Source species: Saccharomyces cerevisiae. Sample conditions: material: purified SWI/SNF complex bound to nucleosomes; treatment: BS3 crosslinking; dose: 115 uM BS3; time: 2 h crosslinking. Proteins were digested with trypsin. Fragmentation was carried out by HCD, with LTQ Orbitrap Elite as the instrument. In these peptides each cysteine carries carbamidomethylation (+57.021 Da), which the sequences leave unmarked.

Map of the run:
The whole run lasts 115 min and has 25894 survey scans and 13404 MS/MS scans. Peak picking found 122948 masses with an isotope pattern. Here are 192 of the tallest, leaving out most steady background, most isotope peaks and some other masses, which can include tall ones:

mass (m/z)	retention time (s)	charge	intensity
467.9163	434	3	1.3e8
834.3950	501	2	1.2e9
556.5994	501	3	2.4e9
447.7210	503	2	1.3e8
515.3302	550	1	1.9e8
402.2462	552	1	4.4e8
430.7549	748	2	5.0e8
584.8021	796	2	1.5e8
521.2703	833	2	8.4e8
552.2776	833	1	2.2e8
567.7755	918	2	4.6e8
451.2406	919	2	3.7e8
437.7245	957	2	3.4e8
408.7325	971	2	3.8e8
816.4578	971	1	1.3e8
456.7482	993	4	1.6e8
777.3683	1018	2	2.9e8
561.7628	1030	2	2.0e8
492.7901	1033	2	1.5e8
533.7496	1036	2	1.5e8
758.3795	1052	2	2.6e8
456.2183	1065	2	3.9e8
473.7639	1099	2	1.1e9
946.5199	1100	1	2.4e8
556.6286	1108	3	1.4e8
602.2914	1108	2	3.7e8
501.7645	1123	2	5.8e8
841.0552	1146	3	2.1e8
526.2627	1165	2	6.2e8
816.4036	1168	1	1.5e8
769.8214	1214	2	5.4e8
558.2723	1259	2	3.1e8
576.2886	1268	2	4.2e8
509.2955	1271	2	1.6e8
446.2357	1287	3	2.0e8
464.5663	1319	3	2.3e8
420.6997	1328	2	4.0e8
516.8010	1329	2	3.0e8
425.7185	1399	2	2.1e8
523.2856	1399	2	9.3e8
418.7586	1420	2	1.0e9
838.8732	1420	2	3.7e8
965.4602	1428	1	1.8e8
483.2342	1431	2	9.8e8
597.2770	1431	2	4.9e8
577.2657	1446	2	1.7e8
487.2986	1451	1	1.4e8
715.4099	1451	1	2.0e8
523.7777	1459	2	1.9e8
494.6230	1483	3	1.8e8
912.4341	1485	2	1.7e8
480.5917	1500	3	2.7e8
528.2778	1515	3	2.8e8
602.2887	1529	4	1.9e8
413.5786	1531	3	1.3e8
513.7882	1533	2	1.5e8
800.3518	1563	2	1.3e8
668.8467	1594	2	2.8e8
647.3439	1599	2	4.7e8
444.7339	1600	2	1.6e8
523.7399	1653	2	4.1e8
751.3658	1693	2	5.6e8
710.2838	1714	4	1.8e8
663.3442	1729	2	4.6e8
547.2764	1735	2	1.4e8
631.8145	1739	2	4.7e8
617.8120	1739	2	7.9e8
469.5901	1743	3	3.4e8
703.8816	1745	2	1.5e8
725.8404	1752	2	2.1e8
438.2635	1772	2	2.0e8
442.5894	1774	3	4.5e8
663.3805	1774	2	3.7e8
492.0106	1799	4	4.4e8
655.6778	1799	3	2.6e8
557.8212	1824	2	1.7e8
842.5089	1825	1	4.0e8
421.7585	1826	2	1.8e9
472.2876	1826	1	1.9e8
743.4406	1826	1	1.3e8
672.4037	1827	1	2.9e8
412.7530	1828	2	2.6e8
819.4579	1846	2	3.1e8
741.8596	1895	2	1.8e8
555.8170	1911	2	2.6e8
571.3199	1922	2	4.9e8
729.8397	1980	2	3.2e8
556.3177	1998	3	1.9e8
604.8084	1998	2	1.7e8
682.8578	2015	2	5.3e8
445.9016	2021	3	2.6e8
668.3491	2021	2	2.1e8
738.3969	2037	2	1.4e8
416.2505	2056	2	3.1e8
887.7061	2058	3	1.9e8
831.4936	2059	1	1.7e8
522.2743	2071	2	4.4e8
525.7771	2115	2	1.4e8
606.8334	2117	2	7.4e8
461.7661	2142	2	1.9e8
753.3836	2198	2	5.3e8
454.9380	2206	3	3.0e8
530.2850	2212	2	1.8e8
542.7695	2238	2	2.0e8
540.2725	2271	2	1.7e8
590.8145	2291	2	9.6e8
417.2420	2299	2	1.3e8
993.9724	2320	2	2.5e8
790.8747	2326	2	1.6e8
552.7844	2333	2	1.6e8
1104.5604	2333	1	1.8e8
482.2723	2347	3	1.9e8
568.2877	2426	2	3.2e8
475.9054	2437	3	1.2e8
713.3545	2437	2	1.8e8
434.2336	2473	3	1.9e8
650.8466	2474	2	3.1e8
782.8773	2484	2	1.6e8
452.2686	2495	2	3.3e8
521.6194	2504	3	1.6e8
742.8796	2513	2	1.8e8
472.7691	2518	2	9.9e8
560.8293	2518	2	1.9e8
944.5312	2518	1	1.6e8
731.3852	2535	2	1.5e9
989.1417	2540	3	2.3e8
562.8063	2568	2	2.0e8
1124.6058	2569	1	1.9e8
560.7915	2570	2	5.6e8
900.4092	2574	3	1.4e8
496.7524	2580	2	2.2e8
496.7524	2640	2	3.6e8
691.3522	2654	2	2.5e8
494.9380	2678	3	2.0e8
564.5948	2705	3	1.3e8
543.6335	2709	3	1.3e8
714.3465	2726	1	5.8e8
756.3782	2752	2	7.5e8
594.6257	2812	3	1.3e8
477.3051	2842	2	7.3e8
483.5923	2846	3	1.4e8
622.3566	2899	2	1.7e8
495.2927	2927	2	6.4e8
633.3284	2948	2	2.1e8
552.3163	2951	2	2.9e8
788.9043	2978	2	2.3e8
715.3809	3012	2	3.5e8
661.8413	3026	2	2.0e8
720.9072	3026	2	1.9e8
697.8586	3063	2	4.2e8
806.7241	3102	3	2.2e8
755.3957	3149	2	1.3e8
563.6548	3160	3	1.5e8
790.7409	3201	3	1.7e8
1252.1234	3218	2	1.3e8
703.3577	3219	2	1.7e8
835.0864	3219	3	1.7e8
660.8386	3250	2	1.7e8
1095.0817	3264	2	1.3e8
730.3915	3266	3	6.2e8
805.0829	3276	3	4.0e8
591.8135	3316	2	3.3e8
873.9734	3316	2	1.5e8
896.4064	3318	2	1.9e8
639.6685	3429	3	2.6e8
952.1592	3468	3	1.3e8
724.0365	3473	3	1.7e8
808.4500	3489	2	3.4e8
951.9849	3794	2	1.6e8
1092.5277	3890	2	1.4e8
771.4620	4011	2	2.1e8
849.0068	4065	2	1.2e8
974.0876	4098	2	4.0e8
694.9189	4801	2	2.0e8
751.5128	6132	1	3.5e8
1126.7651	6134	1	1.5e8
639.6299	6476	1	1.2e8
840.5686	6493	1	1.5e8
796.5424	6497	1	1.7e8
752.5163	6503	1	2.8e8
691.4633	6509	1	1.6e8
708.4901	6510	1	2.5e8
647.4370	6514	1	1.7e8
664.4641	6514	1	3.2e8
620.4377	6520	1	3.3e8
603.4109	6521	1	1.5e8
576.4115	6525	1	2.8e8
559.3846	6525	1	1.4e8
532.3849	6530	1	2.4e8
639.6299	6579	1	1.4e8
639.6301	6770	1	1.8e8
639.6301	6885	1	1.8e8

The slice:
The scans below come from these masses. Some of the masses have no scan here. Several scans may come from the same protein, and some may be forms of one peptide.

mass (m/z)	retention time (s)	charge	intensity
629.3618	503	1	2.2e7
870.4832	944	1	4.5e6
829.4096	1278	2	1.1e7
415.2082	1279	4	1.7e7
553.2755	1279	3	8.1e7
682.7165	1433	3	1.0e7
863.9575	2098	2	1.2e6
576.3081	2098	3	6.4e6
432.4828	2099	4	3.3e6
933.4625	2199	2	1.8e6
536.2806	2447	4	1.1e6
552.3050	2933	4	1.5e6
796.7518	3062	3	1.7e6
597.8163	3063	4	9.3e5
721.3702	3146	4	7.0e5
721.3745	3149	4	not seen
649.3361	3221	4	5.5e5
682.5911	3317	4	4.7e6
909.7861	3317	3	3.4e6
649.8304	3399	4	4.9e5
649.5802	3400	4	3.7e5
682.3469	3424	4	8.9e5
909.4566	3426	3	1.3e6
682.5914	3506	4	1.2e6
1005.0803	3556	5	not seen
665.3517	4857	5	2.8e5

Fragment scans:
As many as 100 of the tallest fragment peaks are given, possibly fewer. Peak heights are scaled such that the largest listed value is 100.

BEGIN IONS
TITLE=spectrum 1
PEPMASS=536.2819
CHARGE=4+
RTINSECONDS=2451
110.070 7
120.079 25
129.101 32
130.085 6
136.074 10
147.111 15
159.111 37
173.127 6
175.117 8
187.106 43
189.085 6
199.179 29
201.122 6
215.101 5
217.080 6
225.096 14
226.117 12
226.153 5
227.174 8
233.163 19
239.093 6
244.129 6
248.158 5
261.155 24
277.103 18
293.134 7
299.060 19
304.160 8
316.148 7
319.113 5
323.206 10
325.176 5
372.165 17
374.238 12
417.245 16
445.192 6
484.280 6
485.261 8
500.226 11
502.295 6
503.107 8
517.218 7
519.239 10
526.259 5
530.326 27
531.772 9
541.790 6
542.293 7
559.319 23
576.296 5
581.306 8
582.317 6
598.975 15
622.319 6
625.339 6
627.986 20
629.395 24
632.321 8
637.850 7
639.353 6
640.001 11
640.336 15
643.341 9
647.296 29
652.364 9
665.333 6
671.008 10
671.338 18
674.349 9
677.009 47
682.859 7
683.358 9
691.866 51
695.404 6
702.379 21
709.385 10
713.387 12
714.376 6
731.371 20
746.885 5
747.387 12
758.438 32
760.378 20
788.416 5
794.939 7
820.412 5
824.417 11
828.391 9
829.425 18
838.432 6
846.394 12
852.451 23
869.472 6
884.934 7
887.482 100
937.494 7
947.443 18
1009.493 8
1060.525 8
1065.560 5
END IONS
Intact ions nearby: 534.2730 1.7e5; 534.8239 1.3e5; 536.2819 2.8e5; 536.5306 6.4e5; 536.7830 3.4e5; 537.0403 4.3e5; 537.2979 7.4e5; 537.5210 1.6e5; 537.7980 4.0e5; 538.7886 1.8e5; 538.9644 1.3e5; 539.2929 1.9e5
Assignment: IFSHFQPPKLTDGN(deam)GQINK
ID confidence: 0.98
Close rivals: none
Protein: Serine/threonine-protein kinase MEC1 (MEC1, P38111)
Annotation: {"691.866": "y_13(2+)", "677.009": "y_18(3+)", "129.101": "y_1-H2O", "120.079": "Imm-F", "261.155": "b_2", "559.319": "y_5", "731.371": "y_7", "627.986": "b_17(3+)", "760.378": "b_6", "233.163": "a_2", "947.443": "y_9", "829.425": "y_15(2+)", "372.165": "int. FSH", "640.336": "b_11-NH3(2+)", "147.111": "y_1", "598.975": "y_16(3+)", "747.387": "y_14-NH3(2+)", "374.238": "y_3", "846.394": "y_8", "500.226": "int. SHFQ", "323.206": "int. PPK", "674.349": "y_6", "643.341": "y_12(2+)", "531.772": "precursor-H2O(4+)", "652.364": "int. PPKLTD", "828.391": "y_8-H2O", "683.358": "y_13-NH3(2+)", "1060.525": "y_10", "632.321": "b_5", "682.859": "y_13-H2O(2+)", "110.070": "Imm-H", "542.293": "y_5-NH3", "884.934": "b_16(2+)", "541.790": "b_9(2+)", "130.085": "y_1-NH3", "244.129": "y_2-NH3", "502.295": "y_4", "820.412": "y_15-H2O(2+)", "746.885": "y_14-H2O(2+)", "1065.560": "b_9-NH3"}

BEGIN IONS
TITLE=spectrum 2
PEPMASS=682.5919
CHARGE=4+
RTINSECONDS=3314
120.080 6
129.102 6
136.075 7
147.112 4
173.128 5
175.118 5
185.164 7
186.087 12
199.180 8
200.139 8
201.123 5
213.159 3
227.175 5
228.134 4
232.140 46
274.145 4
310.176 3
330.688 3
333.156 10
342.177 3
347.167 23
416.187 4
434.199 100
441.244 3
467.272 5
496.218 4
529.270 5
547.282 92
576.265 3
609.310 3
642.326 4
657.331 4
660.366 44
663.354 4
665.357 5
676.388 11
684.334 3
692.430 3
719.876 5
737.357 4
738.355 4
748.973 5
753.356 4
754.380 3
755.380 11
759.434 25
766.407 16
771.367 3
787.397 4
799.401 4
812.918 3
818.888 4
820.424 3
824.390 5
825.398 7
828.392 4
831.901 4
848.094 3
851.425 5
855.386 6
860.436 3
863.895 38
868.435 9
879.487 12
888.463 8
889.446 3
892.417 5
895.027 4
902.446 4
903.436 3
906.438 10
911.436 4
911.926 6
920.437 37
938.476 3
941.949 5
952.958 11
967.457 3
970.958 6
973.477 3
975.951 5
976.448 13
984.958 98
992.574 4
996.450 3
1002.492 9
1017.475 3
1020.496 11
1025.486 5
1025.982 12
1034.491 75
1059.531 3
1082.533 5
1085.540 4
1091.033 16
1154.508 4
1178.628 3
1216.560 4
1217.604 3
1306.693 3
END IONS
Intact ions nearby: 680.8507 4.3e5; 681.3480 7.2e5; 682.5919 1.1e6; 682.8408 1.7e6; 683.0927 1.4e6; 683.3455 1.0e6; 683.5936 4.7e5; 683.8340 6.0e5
Assignment: ANFYKENEAM(ox)LRENIEVILSN(deam)GR
ID confidence: 0.99
Close rivals: none
Protein: Transcription regulatory protein SNF12 (SNF12, P53628)
Annotation: {"434.199": "y_4", "984.958": "b_16(2+)", "547.282": "y_5", "1034.491": "b_17(2+)", "232.140": "y_2", "660.366": "y_6", "863.895": "b_14(2+)", "920.437": "b_15(2+)", "759.434": "y_7", "347.167": "y_3", "1091.033": "b_18(2+)", "976.448": "b_16-NH3(2+)", "1025.982": "b_17-NH3(2+)", "186.087": "b_2", "333.156": "b_3", "199.180": "int. IL-CO", "200.139": "int. NI-CO", "136.075": "Imm-Y", "185.164": "int. VI-CO", "120.080": "Imm-F", "855.386": "b_14-NH3(2+)", "911.926": "b_15-NH3(2+)", "1025.486": "b_17-H2O(2+)", "975.951": "b_16-H2O(2+)", "175.118": "y_1", "227.175": "int. IL", "173.128": "int. LS-CO", "529.270": "y_5-H2O", "201.123": "int. LS", "228.134": "int. NI", "753.356": "b_6", "416.187": "y_4-H2O", "911.436": "b_15-H2O(2+)", "496.218": "b_4", "274.145": "y_5(2+)", "848.094": "y_21(3+)", "213.159": "int. VI", "576.265": "b_14(3+)", "330.688": "y_6(2+)"}

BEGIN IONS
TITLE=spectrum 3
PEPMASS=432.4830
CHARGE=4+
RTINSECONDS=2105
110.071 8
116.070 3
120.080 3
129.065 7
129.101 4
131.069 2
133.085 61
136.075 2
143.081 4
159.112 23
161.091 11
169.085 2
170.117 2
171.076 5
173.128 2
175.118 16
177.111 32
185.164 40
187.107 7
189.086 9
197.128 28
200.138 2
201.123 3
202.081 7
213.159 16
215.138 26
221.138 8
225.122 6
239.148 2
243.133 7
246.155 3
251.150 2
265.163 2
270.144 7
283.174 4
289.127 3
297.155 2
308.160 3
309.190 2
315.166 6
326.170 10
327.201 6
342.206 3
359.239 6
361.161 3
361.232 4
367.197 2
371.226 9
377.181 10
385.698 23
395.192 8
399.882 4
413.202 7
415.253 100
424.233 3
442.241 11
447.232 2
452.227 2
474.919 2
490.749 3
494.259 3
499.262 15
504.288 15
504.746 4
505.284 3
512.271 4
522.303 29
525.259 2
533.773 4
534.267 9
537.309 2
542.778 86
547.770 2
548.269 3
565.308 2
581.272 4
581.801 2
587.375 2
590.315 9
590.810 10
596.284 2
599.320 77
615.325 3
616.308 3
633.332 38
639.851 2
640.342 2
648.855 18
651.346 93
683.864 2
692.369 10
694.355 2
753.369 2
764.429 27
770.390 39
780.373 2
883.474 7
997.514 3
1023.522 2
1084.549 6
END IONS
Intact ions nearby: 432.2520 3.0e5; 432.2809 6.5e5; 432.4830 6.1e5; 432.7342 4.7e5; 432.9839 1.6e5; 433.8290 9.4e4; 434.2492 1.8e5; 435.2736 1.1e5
Assignment: EITSVLSNLHESNKR
ID confidence: 0.99
Close rivals: none
Protein: Transcription regulatory protein SNF12 (SNF12, P53628)
Annotation: {"542.778": "y_9(2+)", "599.320": "y_10(2+)", "185.164": "int. VL-CO", "770.390": "y_6", "633.332": "y_5", "215.138": "a_2", "385.698": "y_6(2+)", "159.112": "int. SV-CO", "648.855": "y_11(2+)", "175.118": "y_1", "213.159": "int. VL", "499.262": "y_8(2+)", "504.288": "y_4", "161.091": "int. TS-CO", "442.241": "y_7(2+)", "326.170": "b_3-H2O", "692.369": "y_12(2+)", "590.810": "y_10-NH3(2+)", "377.181": "y_6-NH3(2+)", "590.315": "y_10-H2O(2+)", "189.086": "int. TS", "534.267": "y_9-NH3(2+)", "110.071": "Imm-H", "202.081": "int. SN", "243.133": "b_2", "187.107": "int. SV", "883.474": "y_7", "413.202": "b_4-H2O", "315.166": "int. LSN", "225.122": "b_2-H2O", "1084.549": "y_9", "171.076": "int. TS-H2O", "533.773": "y_9-H2O(2+)", "512.271": "b_5-H2O", "399.882": "y_10(3+)", "997.514": "y_8", "308.160": "y_5-H2O(2+)", "490.749": "y_8-NH3(2+)", "615.325": "y_5-H2O", "201.123": "int. LS", "616.308": "y_5-NH3", "452.227": "int. SNLH", "640.342": "y_11-NH3(2+)", "173.128": "int. LS-CO", "251.150": "int. LH", "753.369": "y_6-NH3", "639.851": "y_11-H2O(2+)", "297.155": "int. LSN-H2O"}

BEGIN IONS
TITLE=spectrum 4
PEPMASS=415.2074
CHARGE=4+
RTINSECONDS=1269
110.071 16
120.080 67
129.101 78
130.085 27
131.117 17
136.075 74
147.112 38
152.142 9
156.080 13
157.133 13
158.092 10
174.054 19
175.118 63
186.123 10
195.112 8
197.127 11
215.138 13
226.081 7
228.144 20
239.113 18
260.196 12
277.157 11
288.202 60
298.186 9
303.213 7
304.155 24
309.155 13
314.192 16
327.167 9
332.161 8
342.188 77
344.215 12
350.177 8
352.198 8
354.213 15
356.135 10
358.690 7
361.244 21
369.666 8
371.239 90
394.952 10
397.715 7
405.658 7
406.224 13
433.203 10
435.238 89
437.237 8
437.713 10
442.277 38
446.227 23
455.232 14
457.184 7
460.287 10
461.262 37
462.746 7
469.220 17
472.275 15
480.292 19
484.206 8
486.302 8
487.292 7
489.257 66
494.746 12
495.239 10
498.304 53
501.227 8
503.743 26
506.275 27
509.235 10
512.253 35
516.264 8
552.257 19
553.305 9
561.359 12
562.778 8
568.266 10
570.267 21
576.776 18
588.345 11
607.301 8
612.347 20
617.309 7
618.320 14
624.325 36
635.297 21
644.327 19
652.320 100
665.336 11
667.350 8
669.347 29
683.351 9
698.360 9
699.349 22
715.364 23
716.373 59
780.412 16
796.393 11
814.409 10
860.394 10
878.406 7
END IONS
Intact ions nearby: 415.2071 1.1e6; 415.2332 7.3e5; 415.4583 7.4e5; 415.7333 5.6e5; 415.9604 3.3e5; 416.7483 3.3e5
Assignment: RANFYKENEAM(ox)LR
ID confidence: 0.99
Close rivals: none
Protein: Transcription regulatory protein SNF12 (SNF12, P53628)
Annotation: {"652.320": "b_5", "371.239": "y_3-CH4SO", "435.238": "y_3", "342.188": "b_3", "136.075": "Imm-Y", "120.080": "Imm-F", "489.257": "b_4", "175.118": "y_1", "288.202": "y_2", "442.277": "y_4-CH4SO", "461.262": "a_4", "624.325": "a_5", "512.253": "b_8(2+)", "506.275": "y_4", "446.227": "b_7-H2O(2+)", "635.297": "b_5-NH3", "228.144": "b_2", "576.776": "b_9(2+)", "314.192": "a_3", "780.412": "b_6", "455.232": "b_7(2+)", "309.155": "y_5-H2O(2+)", "494.746": "y_8-H2O(2+)", "158.092": "y_1-NH3", "495.239": "b_12(3+)", "814.409": "y_7-CH4SO", "568.266": "b_9-NH3(2+)", "860.394": "y_7-H2O", "501.227": "int. KENE", "332.161": "int. AM(ox)L", "617.309": "y_5-H2O", "878.406": "y_7"}

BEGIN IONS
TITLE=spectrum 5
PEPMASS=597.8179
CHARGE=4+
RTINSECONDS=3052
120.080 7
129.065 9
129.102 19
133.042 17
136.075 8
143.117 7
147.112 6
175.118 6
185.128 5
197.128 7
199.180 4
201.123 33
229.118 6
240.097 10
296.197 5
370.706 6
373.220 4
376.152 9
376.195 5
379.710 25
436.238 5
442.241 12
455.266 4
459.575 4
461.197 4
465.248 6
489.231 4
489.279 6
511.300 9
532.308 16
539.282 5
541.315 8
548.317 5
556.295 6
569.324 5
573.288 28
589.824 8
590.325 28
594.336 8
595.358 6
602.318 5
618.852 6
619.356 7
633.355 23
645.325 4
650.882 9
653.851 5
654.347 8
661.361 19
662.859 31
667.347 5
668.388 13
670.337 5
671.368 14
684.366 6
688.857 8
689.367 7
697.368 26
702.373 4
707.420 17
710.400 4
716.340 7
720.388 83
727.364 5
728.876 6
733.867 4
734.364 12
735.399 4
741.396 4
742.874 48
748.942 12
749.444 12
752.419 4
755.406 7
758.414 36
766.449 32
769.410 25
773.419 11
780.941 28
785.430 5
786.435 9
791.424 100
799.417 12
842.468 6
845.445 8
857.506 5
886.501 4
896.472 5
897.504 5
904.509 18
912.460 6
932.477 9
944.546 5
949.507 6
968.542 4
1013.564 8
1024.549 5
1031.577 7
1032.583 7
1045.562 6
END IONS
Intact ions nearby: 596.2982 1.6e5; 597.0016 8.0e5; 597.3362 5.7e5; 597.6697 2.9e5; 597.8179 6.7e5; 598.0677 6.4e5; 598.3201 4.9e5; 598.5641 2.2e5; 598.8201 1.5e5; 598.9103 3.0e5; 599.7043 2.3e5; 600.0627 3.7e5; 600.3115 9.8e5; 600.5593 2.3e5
Assignment: KISEDPVKALNECIASTSNALK
ID confidence: 0.99
Close rivals: none
Protein: Transcription regulatory protein SNF12 (SNF12, P53628)
Annotation: {"791.424": "y_8", "720.388": "y_7", "742.874": "b_13(2+)", "201.123": "int. IS", "662.859": "b_12(2+)", "573.288": "b_5", "769.410": "b_7", "633.355": "y_6", "129.102": "y_1-H2O", "904.509": "y_9", "133.042": "Imm-C(cam)", "532.308": "y_5", "734.364": "b_13-NH3(2+)", "442.241": "b_12(3+)", "799.417": "b_14(2+)", "773.419": "y_8-H2O", "654.347": "b_12-NH3(2+)", "589.824": "b_11-NH3(2+)", "541.315": "b_10(2+)", "197.128": "int. PV", "147.112": "y_1", "897.504": "b_8", "653.851": "b_12-H2O(2+)", "185.128": "int. AL", "670.337": "b_6", "733.867": "b_13-H2O(2+)", "702.373": "y_7-H2O", "968.542": "b_9", "886.501": "y_9-H2O"}

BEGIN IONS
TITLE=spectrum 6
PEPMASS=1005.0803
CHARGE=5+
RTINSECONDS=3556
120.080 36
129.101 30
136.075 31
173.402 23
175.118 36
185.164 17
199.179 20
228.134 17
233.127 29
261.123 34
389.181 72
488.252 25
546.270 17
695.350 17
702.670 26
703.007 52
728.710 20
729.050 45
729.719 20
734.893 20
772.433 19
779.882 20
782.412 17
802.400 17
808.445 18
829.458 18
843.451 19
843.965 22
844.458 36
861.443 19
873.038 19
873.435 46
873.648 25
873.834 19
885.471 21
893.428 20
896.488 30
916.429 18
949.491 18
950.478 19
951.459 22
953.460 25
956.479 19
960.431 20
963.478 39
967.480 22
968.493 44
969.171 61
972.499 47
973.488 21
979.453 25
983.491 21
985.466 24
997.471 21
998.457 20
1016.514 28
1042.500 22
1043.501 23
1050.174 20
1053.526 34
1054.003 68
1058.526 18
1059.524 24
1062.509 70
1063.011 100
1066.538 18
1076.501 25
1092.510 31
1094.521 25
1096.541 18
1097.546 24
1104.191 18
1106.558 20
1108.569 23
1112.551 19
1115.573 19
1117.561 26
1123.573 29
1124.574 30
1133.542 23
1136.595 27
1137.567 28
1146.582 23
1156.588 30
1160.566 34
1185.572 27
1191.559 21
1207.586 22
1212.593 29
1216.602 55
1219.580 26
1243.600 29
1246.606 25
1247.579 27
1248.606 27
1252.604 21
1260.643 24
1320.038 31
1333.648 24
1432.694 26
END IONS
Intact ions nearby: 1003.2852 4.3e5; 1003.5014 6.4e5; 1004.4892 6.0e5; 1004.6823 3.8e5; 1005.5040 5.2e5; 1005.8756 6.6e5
Assignment: no reliable match

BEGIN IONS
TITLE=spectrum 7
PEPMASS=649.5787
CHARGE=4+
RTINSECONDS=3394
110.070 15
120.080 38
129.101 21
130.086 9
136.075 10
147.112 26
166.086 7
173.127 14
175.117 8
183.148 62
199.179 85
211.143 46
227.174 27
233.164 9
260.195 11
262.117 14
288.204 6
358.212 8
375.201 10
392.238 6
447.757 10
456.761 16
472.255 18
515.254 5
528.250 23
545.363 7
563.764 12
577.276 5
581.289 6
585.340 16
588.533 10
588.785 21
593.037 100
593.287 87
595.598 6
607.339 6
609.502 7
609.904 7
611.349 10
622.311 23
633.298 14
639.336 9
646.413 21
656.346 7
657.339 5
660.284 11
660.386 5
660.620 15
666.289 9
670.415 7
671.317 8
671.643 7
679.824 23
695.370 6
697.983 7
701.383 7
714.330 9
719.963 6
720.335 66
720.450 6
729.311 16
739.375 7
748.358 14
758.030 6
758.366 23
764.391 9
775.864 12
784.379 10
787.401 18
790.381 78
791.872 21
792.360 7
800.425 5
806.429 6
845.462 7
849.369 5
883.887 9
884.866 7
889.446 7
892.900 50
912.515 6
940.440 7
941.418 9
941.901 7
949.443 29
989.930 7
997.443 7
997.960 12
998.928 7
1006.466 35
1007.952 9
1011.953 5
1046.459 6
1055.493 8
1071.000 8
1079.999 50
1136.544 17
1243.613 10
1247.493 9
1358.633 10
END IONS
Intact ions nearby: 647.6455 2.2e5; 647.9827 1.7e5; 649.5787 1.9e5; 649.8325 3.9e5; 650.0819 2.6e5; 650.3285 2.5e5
Assignment: IIPLFNISDSHN(deam)SEDEHTATLIK
ID confidence: 0.99
Close rivals: none
Protein: Serine/threonine-protein kinase MEC1 (MEC1, P38111)
Annotation: {"593.037": "y_21(4+)", "593.287": "y_21(4+) 13C", "199.179": "a_2", "790.381": "y_21(3+)", "720.335": "y_19(3+)", "183.148": "int. IP-CO", "892.900": "y_16(2+)", "1079.999": "y_19(2+)", "211.143": "int. IP", "120.080": "Imm-F", "1006.466": "y_18(2+)", "949.443": "y_17(2+)", "227.174": "b_2", "147.112": "y_1", "528.250": "y_14(3+)", "679.824": "y_12(2+)", "622.311": "y_11(2+)", "129.101": "y_1-H2O", "646.413": "y_6", "791.872": "y_14(2+)", "472.255": "int. PLFN", "1136.544": "y_20(2+)", "585.340": "int. PLFNI", "456.761": "y_8(2+)", "110.070": "Imm-H", "262.117": "int. FN", "748.358": "y_13(2+)", "633.298": "y_17(3+)", "997.960": "y_18-NH3(2+)", "260.195": "y_2", "447.757": "y_8-H2O(2+)", "1358.633": "y_12", "1243.613": "y_11", "375.201": "int. LFN", "130.086": "y_1-NH3", "883.887": "y_16-H2O(2+)", "358.212": "int. PLF", "1071.000": "y_19-H2O(2+)", "671.317": "y_18(3+)", "940.440": "y_17-H2O(2+)", "545.363": "y_5", "912.515": "y_8", "595.598": "y_16(3+)", "758.030": "y_20(3+)", "392.238": "y_7(2+)"}

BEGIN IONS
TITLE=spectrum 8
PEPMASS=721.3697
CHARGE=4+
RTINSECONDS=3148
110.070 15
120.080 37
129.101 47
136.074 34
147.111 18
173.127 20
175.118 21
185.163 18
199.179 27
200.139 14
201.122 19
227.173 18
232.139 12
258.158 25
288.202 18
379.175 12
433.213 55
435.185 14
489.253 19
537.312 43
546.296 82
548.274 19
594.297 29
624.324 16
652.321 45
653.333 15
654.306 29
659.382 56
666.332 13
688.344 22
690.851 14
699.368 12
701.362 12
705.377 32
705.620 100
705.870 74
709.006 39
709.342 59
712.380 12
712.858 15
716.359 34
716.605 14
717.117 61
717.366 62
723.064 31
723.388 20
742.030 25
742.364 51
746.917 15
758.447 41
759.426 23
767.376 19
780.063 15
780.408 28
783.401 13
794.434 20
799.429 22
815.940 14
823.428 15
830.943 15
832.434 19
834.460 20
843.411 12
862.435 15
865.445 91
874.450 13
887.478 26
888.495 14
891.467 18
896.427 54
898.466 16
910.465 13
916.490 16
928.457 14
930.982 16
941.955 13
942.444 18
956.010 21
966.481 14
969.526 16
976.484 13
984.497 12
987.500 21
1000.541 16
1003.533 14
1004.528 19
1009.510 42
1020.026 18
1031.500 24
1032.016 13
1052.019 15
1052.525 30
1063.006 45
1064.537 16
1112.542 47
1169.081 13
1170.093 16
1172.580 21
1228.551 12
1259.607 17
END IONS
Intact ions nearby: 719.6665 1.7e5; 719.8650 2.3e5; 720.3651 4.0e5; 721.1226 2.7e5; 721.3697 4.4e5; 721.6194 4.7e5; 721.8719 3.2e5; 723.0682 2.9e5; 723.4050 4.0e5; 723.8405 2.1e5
Relative to scan 4, the neutral mass is about 1224.65 Da heavier. Recurring here: scan 4's b_4, b_5, b_6 and y_1.
Assignment: RANFYKENEAM(ox)LRENIEVILSNGR
ID confidence: 0.99
Close rivals: none
Protein: Transcription regulatory protein SNF12 (SNF12, P53628)
Annotation: {"546.296": "y_5", "717.366": "precursor-NH3(4+) 13C", "717.117": "precursor-NH3(4+)", "709.342": "b_17(3+) 13C", "659.382": "y_6", "433.213": "y_4", "742.364": "b_18(3+) 13C", "1112.542": "b_18(2+)", "652.321": "b_5", "1063.006": "b_17(2+)", "758.447": "y_7", "709.006": "b_17(3+)", "120.080": "Imm-F", "136.074": "Imm-Y", "1052.525": "y_18(2+) 13C", "780.408": "b_6", "887.478": "y_8", "742.030": "b_18(3+)", "175.118": "y_1", "987.500": "y_17(2+)", "489.253": "b_4", "1020.026": "y_18-CH4SO(2+)", "624.324": "a_5", "1052.019": "y_18(2+)", "1169.081": "b_19(2+)", "941.955": "b_15(2+)", "232.139": "y_2"}

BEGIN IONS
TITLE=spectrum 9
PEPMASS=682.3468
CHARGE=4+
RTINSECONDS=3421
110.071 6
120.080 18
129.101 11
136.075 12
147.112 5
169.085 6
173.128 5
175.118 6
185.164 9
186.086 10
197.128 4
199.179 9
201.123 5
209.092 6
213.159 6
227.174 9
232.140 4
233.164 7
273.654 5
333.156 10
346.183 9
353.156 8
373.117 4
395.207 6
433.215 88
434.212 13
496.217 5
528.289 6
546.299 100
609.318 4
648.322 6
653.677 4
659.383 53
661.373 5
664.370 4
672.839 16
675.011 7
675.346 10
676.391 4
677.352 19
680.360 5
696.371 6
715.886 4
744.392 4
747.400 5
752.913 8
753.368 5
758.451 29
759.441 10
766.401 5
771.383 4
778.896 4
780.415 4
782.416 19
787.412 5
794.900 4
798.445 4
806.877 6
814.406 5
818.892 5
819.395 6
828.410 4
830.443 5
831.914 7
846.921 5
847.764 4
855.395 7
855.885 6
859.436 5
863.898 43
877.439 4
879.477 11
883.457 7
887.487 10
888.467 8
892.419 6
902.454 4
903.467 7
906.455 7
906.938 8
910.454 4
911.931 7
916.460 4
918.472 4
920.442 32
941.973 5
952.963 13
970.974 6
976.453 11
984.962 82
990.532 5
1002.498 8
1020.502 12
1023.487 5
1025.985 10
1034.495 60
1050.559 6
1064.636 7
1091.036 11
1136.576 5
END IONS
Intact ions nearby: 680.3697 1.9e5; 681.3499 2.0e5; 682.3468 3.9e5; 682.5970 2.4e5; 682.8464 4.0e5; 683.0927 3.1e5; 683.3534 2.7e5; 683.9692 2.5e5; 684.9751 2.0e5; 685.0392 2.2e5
Compared with scan 2, this peptide measures about 0.98 Da lighter. Recurring here: scan 2's b_6, b_14(2+), b_15(2+), b_16(2+), b_17(2+), b_18(2+), y_1 and y_2. Moved by the same mass, divided by the ion's charge: that scan's y_3 to 346.183, y_4 to 433.215, y_5 to 546.299, y_5(2+) to 273.654, y_6 to 659.383.
Assignment: ANFYKENEAM(ox)LRENIEVILSNGR
ID confidence: 0.99
Close rivals: none
Protein: Transcription regulatory protein SNF12 (SNF12, P53628)
Annotation: {"546.299": "y_5", "433.215": "y_4", "984.962": "b_16(2+)", "1034.495": "b_17(2+)", "659.383": "y_6", "863.898": "b_14(2+)", "920.442": "b_15(2+)", "758.451": "y_7", "120.080": "Imm-F", "136.075": "Imm-Y", "976.453": "b_16-NH3(2+)", "1091.036": "b_18(2+)", "333.156": "b_3", "887.487": "y_8", "1025.985": "b_17-NH3(2+)", "186.086": "b_2", "199.179": "int. IL-CO", "227.174": "int. IL", "185.164": "int. VI-CO", "346.183": "y_3", "911.931": "b_15-NH3(2+)", "855.395": "b_14-NH3(2+)", "175.118": "y_1", "213.159": "int. VI", "806.877": "b_13(2+)", "528.289": "y_5-H2O", "496.217": "b_4", "201.123": "int. LS", "830.443": "y_14(2+)", "753.368": "b_6", "173.128": "int. LS-CO", "273.654": "y_5(2+)", "744.392": "y_19(3+)", "847.764": "y_21(3+)", "798.445": "y_14-CH4SO(2+)", "232.140": "y_2"}

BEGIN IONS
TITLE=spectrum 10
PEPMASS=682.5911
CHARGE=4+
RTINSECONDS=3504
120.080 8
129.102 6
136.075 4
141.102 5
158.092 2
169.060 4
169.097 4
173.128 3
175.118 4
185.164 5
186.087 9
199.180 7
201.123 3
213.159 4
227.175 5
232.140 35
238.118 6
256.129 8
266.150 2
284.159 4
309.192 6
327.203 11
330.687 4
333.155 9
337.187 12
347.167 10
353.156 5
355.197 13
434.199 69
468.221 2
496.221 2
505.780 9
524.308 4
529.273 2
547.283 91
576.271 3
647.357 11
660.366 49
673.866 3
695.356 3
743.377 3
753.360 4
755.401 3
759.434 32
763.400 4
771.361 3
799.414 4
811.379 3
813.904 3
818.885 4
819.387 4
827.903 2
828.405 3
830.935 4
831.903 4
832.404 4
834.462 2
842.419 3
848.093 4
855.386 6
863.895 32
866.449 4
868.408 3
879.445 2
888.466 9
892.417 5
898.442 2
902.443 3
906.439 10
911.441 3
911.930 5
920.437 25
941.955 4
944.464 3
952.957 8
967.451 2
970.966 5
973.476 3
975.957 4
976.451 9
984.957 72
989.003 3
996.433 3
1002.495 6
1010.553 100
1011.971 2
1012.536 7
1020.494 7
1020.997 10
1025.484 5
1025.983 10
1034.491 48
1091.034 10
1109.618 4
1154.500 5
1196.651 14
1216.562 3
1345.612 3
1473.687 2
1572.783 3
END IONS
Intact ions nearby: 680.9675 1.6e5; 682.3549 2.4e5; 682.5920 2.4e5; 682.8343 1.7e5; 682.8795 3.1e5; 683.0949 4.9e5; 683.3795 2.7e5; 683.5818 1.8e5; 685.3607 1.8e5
The same precursor as scan 2, but 3 min later. Recurring here: scan 2's y_2, y_3, y_4, y_5, y_6, y_6(2+), y_7 and y_21(3+).
Assignment: ANFYKENEAM(ox)LRENIEVILSN(deam)GR
ID confidence: 0.99
Close rivals: none
Protein: Transcription regulatory protein SNF12 (SNF12, P53628)
Annotation: {"547.283": "y_5", "984.957": "b_16(2+)", "434.199": "y_4", "660.366": "y_6", "1034.491": "b_17(2+)", "232.140": "y_2", "759.434": "y_7", "863.895": "b_14(2+)", "920.437": "b_15(2+)", "347.167": "y_3", "1025.983": "b_17-NH3(2+)", "1091.034": "b_18(2+)", "333.155": "b_3", "186.087": "b_2", "976.451": "b_16-NH3(2+)", "120.080": "Imm-F", "199.180": "int. IL-CO", "855.386": "b_14-NH3(2+)", "1025.484": "b_17-H2O(2+)", "185.164": "int. VI-CO", "911.930": "b_15-NH3(2+)", "227.175": "int. IL", "136.075": "Imm-Y", "975.957": "b_16-H2O(2+)", "866.449": "y_15(2+)", "213.159": "int. VI", "830.935": "y_14(2+)", "753.360": "b_6", "848.093": "y_21(3+)", "175.118": "y_1", "169.060": "b_2-NH3", "330.687": "y_6(2+)", "996.433": "b_8", "201.123": "int. LS", "576.271": "b_14(3+)", "173.128": "int. LS-CO", "496.221": "b_4", "529.273": "y_5-H2O", "834.462": "y_15-CH4SO(2+)", "158.092": "a_2", "468.221": "a_4"}

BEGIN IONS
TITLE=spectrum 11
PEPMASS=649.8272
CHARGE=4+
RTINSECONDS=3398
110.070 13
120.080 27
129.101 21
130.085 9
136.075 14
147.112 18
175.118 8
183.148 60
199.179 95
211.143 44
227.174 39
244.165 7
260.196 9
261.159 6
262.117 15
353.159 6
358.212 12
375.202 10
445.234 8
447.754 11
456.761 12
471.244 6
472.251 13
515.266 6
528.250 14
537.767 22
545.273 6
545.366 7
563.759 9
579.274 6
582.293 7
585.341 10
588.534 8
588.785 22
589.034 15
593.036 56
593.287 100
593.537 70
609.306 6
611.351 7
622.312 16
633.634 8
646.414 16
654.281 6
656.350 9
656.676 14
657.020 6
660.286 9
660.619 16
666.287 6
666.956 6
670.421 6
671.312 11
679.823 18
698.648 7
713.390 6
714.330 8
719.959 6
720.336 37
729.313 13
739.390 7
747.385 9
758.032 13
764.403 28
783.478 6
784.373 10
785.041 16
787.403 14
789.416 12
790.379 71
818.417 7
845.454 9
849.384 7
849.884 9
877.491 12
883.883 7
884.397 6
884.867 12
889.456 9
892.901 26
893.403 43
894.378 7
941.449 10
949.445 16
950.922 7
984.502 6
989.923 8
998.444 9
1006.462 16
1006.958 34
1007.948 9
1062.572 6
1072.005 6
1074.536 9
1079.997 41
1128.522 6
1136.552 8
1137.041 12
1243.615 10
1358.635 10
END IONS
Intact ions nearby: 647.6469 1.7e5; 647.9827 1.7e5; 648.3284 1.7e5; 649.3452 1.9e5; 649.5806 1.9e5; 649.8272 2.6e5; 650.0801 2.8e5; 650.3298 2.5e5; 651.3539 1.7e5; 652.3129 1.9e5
Assignment: IIPLFNISDSHN(deam)SEDEHTATLIK isolated at M+1
ID confidence: 0.75
Close rivals: IIPLFN(deam)ISDSHN(deam)SEDEHTATLIK - 0.15
The extra dalton could be deamidation or an isotope peak.
Protein: Serine/threonine-protein kinase MEC1 (MEC1, P38111)
Annotation (best match): {"593.287": "y_21(4+) 13C", "199.179": "a_2", "790.379": "y_21(3+)", "593.537": "y_21(4+) 13C2", "593.036": "y_21(4+)", "893.403": "y_16(2+) 13C", "1079.997": "y_19(2+)", "227.174": "b_2", "720.336": "y_19(3+)", "1006.958": "y_18(2+) 13C", "120.080": "Imm-F", "892.901": "y_16(2+)", "129.101": "y_1-H2O", "147.112": "y_1", "679.823": "y_12(2+)", "622.312": "y_11(2+)", "1006.462": "y_18(2+)", "949.445": "y_17(2+)", "646.414": "y_6", "528.250": "y_14(3+)", "110.070": "Imm-H", "758.032": "y_20(3+)", "456.761": "y_8(2+)", "358.212": "int. PLF", "447.754": "y_8-H2O(2+)", "671.312": "y_18(3+)", "1358.635": "y_12", "1243.615": "y_11", "585.341": "int. PLFNI", "375.202": "int. LFN", "260.196": "y_2", "849.884": "y_15(2+) 13C", "130.085": "y_1-NH3", "1136.552": "y_20(2+)", "849.384": "y_15(2+)", "545.366": "y_5", "884.397": "y_16-NH3(2+)", "783.478": "y_7"}

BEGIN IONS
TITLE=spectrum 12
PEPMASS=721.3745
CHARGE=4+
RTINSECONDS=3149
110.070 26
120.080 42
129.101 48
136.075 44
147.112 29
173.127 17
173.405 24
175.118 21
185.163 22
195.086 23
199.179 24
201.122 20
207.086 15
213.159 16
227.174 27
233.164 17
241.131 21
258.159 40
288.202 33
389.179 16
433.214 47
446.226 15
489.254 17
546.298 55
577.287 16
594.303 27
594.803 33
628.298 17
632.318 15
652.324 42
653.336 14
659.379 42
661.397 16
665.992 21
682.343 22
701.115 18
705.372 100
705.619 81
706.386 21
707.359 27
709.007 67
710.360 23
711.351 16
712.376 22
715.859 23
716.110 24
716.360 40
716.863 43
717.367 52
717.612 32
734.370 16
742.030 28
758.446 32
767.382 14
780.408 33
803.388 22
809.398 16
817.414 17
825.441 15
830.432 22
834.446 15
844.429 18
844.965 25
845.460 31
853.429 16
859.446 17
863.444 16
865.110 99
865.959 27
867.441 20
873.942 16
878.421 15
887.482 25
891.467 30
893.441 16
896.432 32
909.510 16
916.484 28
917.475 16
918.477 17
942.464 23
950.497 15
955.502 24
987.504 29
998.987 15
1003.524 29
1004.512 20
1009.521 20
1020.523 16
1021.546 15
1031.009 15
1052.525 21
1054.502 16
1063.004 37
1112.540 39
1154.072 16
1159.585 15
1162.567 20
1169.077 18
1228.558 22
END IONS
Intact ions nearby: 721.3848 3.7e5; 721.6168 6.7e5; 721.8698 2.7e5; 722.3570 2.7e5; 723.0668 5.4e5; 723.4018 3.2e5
The same precursor as scan 8 and at about the same time. Shared peaks include that scan's b_19(2+), y_1, y_4, y_5, y_6, y_7, y_8 and y_17(2+).
Assignment: RANFYKENEAM(ox)LRENIEVILSNGR
ID confidence: 0.99
Close rivals: none
Protein: Transcription regulatory protein SNF12 (SNF12, P53628)
Annotation: {"709.007": "b_17(3+)", "546.298": "y_5", "433.214": "y_4", "136.075": "Imm-Y", "716.863": "precursor-H2O(4+)", "652.324": "b_5", "659.379": "y_6", "120.080": "Imm-F", "1112.540": "b_18(2+)", "1063.004": "b_17(2+)", "780.408": "b_6", "758.446": "y_7", "987.504": "y_17(2+)", "742.030": "b_18(3+)", "865.959": "y_15(2+)", "887.482": "y_8", "955.502": "y_17-CH4SO(2+)", "830.432": "y_14(2+)", "682.343": "y_23(4+)", "665.992": "b_16(3+)", "175.118": "y_1", "1169.077": "b_19(2+)", "489.254": "b_4", "817.414": "b_20(3+)", "628.298": "b_15(3+)", "1054.502": "b_17-NH3(2+)", "446.226": "b_7-H2O(2+)"}

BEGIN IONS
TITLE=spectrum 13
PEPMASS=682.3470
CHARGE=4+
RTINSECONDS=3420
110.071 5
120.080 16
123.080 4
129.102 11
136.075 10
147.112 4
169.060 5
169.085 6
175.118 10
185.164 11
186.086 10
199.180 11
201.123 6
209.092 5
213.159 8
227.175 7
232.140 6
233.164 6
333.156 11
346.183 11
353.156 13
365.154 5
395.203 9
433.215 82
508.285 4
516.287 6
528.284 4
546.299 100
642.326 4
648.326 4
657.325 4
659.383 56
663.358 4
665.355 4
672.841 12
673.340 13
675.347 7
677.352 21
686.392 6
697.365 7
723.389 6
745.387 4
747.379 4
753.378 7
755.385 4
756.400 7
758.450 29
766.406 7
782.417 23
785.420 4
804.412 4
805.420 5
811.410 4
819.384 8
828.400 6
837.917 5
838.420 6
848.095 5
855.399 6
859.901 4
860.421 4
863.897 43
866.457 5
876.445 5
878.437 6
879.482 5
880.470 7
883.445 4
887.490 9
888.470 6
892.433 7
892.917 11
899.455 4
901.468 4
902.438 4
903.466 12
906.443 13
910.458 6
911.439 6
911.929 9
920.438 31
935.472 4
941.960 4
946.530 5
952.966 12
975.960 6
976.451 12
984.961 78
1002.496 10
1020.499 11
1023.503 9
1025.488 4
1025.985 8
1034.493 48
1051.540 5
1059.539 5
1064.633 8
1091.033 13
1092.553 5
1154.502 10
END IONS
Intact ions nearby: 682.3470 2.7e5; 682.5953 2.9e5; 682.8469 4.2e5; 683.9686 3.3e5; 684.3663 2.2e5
The same precursor as scan 9 and at about the same time. The peaks in common include that scan's y_1, y_2, y_3, y_4, y_5, y_6, y_7 and y_8.
Assignment: ANFYKENEAM(ox)LRENIEVILSNGR
ID confidence: 0.99
Close rivals: none
Protein: Transcription regulatory protein SNF12 (SNF12, P53628)
Annotation: {"546.299": "y_5", "433.215": "y_4", "984.961": "b_16(2+)", "659.383": "y_6", "1034.493": "b_17(2+)", "863.897": "b_14(2+)", "920.438": "b_15(2+)", "758.450": "y_7", "120.080": "Imm-F", "1091.033": "b_18(2+)", "976.451": "b_16-NH3(2+)", "333.156": "b_3", "185.164": "int. VI-CO", "346.183": "y_3", "199.180": "int. IL-CO", "136.075": "Imm-Y", "186.086": "b_2", "175.118": "y_1", "887.490": "y_8", "911.929": "b_15-NH3(2+)", "1025.985": "b_17-NH3(2+)", "213.159": "int. VI", "227.175": "int. IL", "232.140": "y_2", "201.123": "int. LS", "975.960": "b_16-H2O(2+)", "911.439": "b_15-H2O(2+)", "169.060": "b_2-NH3", "1025.488": "b_17-H2O(2+)", "528.284": "y_5-H2O"}

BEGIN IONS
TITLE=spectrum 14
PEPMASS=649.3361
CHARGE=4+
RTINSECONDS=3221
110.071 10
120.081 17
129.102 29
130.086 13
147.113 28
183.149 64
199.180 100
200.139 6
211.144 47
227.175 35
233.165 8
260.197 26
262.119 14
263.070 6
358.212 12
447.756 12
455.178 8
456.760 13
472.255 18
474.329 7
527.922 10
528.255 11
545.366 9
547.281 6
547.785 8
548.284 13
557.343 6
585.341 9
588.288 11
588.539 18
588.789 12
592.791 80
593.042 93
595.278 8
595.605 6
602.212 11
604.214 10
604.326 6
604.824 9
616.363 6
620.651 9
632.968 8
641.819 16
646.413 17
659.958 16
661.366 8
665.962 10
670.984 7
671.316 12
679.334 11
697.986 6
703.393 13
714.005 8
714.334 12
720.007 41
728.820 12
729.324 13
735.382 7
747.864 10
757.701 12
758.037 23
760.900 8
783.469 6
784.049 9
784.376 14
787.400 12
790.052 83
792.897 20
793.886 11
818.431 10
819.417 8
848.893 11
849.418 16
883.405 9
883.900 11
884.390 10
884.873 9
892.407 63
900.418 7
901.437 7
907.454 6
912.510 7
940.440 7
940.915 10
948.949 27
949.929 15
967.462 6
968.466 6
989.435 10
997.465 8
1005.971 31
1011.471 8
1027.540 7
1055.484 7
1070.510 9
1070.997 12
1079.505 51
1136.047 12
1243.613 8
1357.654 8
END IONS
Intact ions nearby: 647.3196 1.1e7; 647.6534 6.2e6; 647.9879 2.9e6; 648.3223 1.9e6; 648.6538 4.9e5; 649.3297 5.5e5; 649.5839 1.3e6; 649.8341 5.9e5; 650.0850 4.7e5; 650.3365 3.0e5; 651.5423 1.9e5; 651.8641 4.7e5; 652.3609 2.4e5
Relative to scan 7, this peptide measures about 0.97 Da lighter. Shared peaks include that scan's b_2, y_1, y_2, y_5, y_6, y_8, y_8(2+) and y_11. Moved by the same mass, divided by the ion's charge: scan 7's y_12 to 1357.654, y_12(2+) to 679.334, y_13(2+) to 747.864, y_14(3+) to 527.922, y_16(2+) to 892.407.
Assignment: IIPLFNISDSHNSEDEHTATLIK
ID confidence: 0.99
Close rivals: none
Protein: Serine/threonine-protein kinase MEC1 (MEC1, P38111)
Annotation: {"199.180": "a_2", "593.042": "y_21(4+) 13C", "790.052": "y_21(3+)", "592.791": "y_21(4+)", "183.149": "int. IP-CO", "892.407": "y_16(2+)", "1079.505": "y_19(2+)", "211.144": "int. IP", "720.007": "y_19(3+)", "227.175": "b_2", "1005.971": "y_18(2+)", "129.102": "y_1-H2O", "147.113": "y_1", "948.949": "y_17(2+)", "260.197": "y_2", "758.037": "y_20(3+) 13C", "472.255": "int. PLFN", "646.413": "y_6", "120.081": "Imm-F", "262.119": "int. FN", "130.086": "y_1-NH3", "456.760": "y_8(2+)", "1136.047": "y_20(2+)", "447.756": "y_8-H2O(2+)", "1070.997": "y_19-NH3(2+)", "358.212": "int. PLF", "757.701": "y_20(3+)", "671.316": "y_18(3+) 13C", "679.334": "y_12(2+)", "528.255": "y_14(3+) 13C", "848.893": "y_15(2+)", "883.900": "y_16-NH3(2+)", "527.922": "y_14(3+)", "110.071": "Imm-H", "747.864": "y_13(2+)", "585.341": "int. PLFNI", "883.405": "y_16-H2O(2+)", "1070.510": "y_19-H2O(2+)", "545.366": "y_5", "1243.613": "y_11", "997.465": "y_18-NH3(2+)", "1357.654": "y_12", "632.968": "y_17(3+)", "595.278": "y_16(3+)", "940.440": "y_17-NH3(2+)", "1027.540": "y_9", "670.984": "y_18(3+)", "912.510": "y_8", "474.329": "y_4", "783.469": "y_7"}

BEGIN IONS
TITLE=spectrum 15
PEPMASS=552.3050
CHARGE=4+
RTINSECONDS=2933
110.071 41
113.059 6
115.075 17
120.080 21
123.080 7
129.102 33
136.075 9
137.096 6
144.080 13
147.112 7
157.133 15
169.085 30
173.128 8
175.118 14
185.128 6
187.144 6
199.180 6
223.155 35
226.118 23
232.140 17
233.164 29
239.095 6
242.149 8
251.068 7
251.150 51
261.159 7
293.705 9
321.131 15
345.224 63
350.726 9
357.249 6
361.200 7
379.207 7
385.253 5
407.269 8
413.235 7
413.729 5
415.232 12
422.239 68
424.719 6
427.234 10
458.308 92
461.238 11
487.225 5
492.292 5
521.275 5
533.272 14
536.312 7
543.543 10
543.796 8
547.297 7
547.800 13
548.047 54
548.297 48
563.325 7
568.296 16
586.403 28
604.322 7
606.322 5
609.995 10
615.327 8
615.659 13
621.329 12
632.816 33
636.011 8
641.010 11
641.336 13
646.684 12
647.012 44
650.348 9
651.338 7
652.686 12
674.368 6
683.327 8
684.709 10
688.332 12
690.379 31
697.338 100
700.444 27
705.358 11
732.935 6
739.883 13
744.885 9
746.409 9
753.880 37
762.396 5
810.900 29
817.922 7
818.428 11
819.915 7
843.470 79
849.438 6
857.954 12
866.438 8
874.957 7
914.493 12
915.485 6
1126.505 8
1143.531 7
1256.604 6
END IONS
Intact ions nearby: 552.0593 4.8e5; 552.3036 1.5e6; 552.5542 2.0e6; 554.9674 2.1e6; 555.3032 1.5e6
Assignment: no confident match

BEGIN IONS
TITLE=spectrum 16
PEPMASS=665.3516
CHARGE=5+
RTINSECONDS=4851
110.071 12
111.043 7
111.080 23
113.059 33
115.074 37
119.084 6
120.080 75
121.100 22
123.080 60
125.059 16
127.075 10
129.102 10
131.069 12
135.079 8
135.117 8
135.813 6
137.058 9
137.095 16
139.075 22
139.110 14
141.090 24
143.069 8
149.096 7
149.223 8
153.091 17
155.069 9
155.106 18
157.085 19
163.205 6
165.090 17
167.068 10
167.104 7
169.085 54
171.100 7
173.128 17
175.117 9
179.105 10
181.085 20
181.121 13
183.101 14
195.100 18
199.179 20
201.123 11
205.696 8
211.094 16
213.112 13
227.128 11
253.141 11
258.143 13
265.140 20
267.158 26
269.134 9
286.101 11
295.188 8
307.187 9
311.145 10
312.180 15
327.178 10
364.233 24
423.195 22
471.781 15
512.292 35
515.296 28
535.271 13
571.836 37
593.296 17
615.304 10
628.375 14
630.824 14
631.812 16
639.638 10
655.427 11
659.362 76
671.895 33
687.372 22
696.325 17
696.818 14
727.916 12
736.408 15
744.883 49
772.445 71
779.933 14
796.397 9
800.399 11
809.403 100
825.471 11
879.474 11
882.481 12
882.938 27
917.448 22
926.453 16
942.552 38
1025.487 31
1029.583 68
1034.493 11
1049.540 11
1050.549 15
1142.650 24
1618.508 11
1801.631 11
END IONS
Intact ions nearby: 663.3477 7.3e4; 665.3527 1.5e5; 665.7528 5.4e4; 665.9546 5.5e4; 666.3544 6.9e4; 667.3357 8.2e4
Assignment: ILHSNFLSHPNIDEFSESLLSGILFSLHR
ID confidence: 0.99
Close rivals: none
Protein: Serine/threonine-protein kinase MEC1 (MEC1, P38111)
Annotation: {"809.403": "b_14(2+)", "659.362": "y_5", "120.080": "Imm-F", "772.445": "y_6", "1029.583": "y_9", "744.883": "b_13(2+)", "942.552": "y_8", "571.836": "y_10(2+)", "512.292": "y_4", "671.895": "y_12(2+)", "1025.487": "b_18-H2O(2+)", "515.296": "y_9(2+)", "882.938": "b_15(2+)", "364.233": "b_3", "917.448": "b_16-H2O(2+)", "687.372": "b_12(2+)", "199.179": "a_2", "173.128": "int. LS-CO", "926.453": "b_16(2+)", "471.781": "y_8(2+)", "312.180": "y_2", "736.408": "y_13(2+)", "628.375": "y_11(2+)", "630.824": "b_11(2+)", "779.933": "y_14(2+)", "258.143": "int. LSG", "110.071": "Imm-H", "1034.493": "b_18(2+)", "800.399": "b_14-H2O(2+)", "1049.540": "b_9", "825.471": "b_7", "201.123": "int. LS", "175.117": "y_1"}

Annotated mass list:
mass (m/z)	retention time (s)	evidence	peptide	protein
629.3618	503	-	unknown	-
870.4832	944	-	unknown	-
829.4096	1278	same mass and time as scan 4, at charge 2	RANFYKENEAM(ox)LR	SNF12
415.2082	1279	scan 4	RANFYKENEAM(ox)LR	SNF12
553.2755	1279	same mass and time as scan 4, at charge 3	RANFYKENEAM(ox)LR	SNF12
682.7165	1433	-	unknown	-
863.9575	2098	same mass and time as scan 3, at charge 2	EITSVLSNLHESNKR	SNF12
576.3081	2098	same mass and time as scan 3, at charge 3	EITSVLSNLHESNKR	SNF12
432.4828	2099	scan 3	EITSVLSNLHESNKR	SNF12
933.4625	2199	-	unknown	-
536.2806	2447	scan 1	IFSHFQPPKLTDGN(deam)GQINK	MEC1
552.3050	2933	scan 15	unknown	-
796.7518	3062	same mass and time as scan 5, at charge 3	KISEDPVKALNECIASTSNALK	SNF12
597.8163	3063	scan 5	KISEDPVKALNECIASTSNALK	SNF12
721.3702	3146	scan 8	RANFYKENEAM(ox)LRENIEVILSNGR	SNF12
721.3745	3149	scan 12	RANFYKENEAM(ox)LRENIEVILSNGR	SNF12
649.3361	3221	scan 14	IIPLFNISDSHNSEDEHTATLIK	MEC1
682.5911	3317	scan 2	ANFYKENEAM(ox)LRENIEVILSN(deam)GR	SNF12
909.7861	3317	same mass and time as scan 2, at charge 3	ANFYKENEAM(ox)LRENIEVILSN(deam)GR	SNF12
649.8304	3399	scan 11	IIPLFNISDSHN(deam)SEDEHTATLIK isolated at M+1 (uncertain)	MEC1
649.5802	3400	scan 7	IIPLFNISDSHN(deam)SEDEHTATLIK	MEC1
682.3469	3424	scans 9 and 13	ANFYKENEAM(ox)LRENIEVILSNGR	SNF12
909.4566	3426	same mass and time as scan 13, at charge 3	ANFYKENEAM(ox)LRENIEVILSNGR	SNF12
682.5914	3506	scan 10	ANFYKENEAM(ox)LRENIEVILSN(deam)GR	SNF12
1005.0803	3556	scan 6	unknown	-
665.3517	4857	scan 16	ILHSNFLSHPNIDEFSESLLSGILFSLHR	MEC1

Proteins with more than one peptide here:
- Scans 1, 7, 11, 14 and 16: 3 peptides of Serine/threonine-protein kinase MEC1 (MEC1, P38111). These scans cover residues 521-568 and 591-613 of its 2368 residues.
- Scans 2, 3, 4, 5, 8, 9, 10, 12 and 13: 5 peptides of Transcription regulatory protein SNF12 (SNF12, P53628). These scans cover residues 486-500, 506-527 and 542-565 of its 566 residues.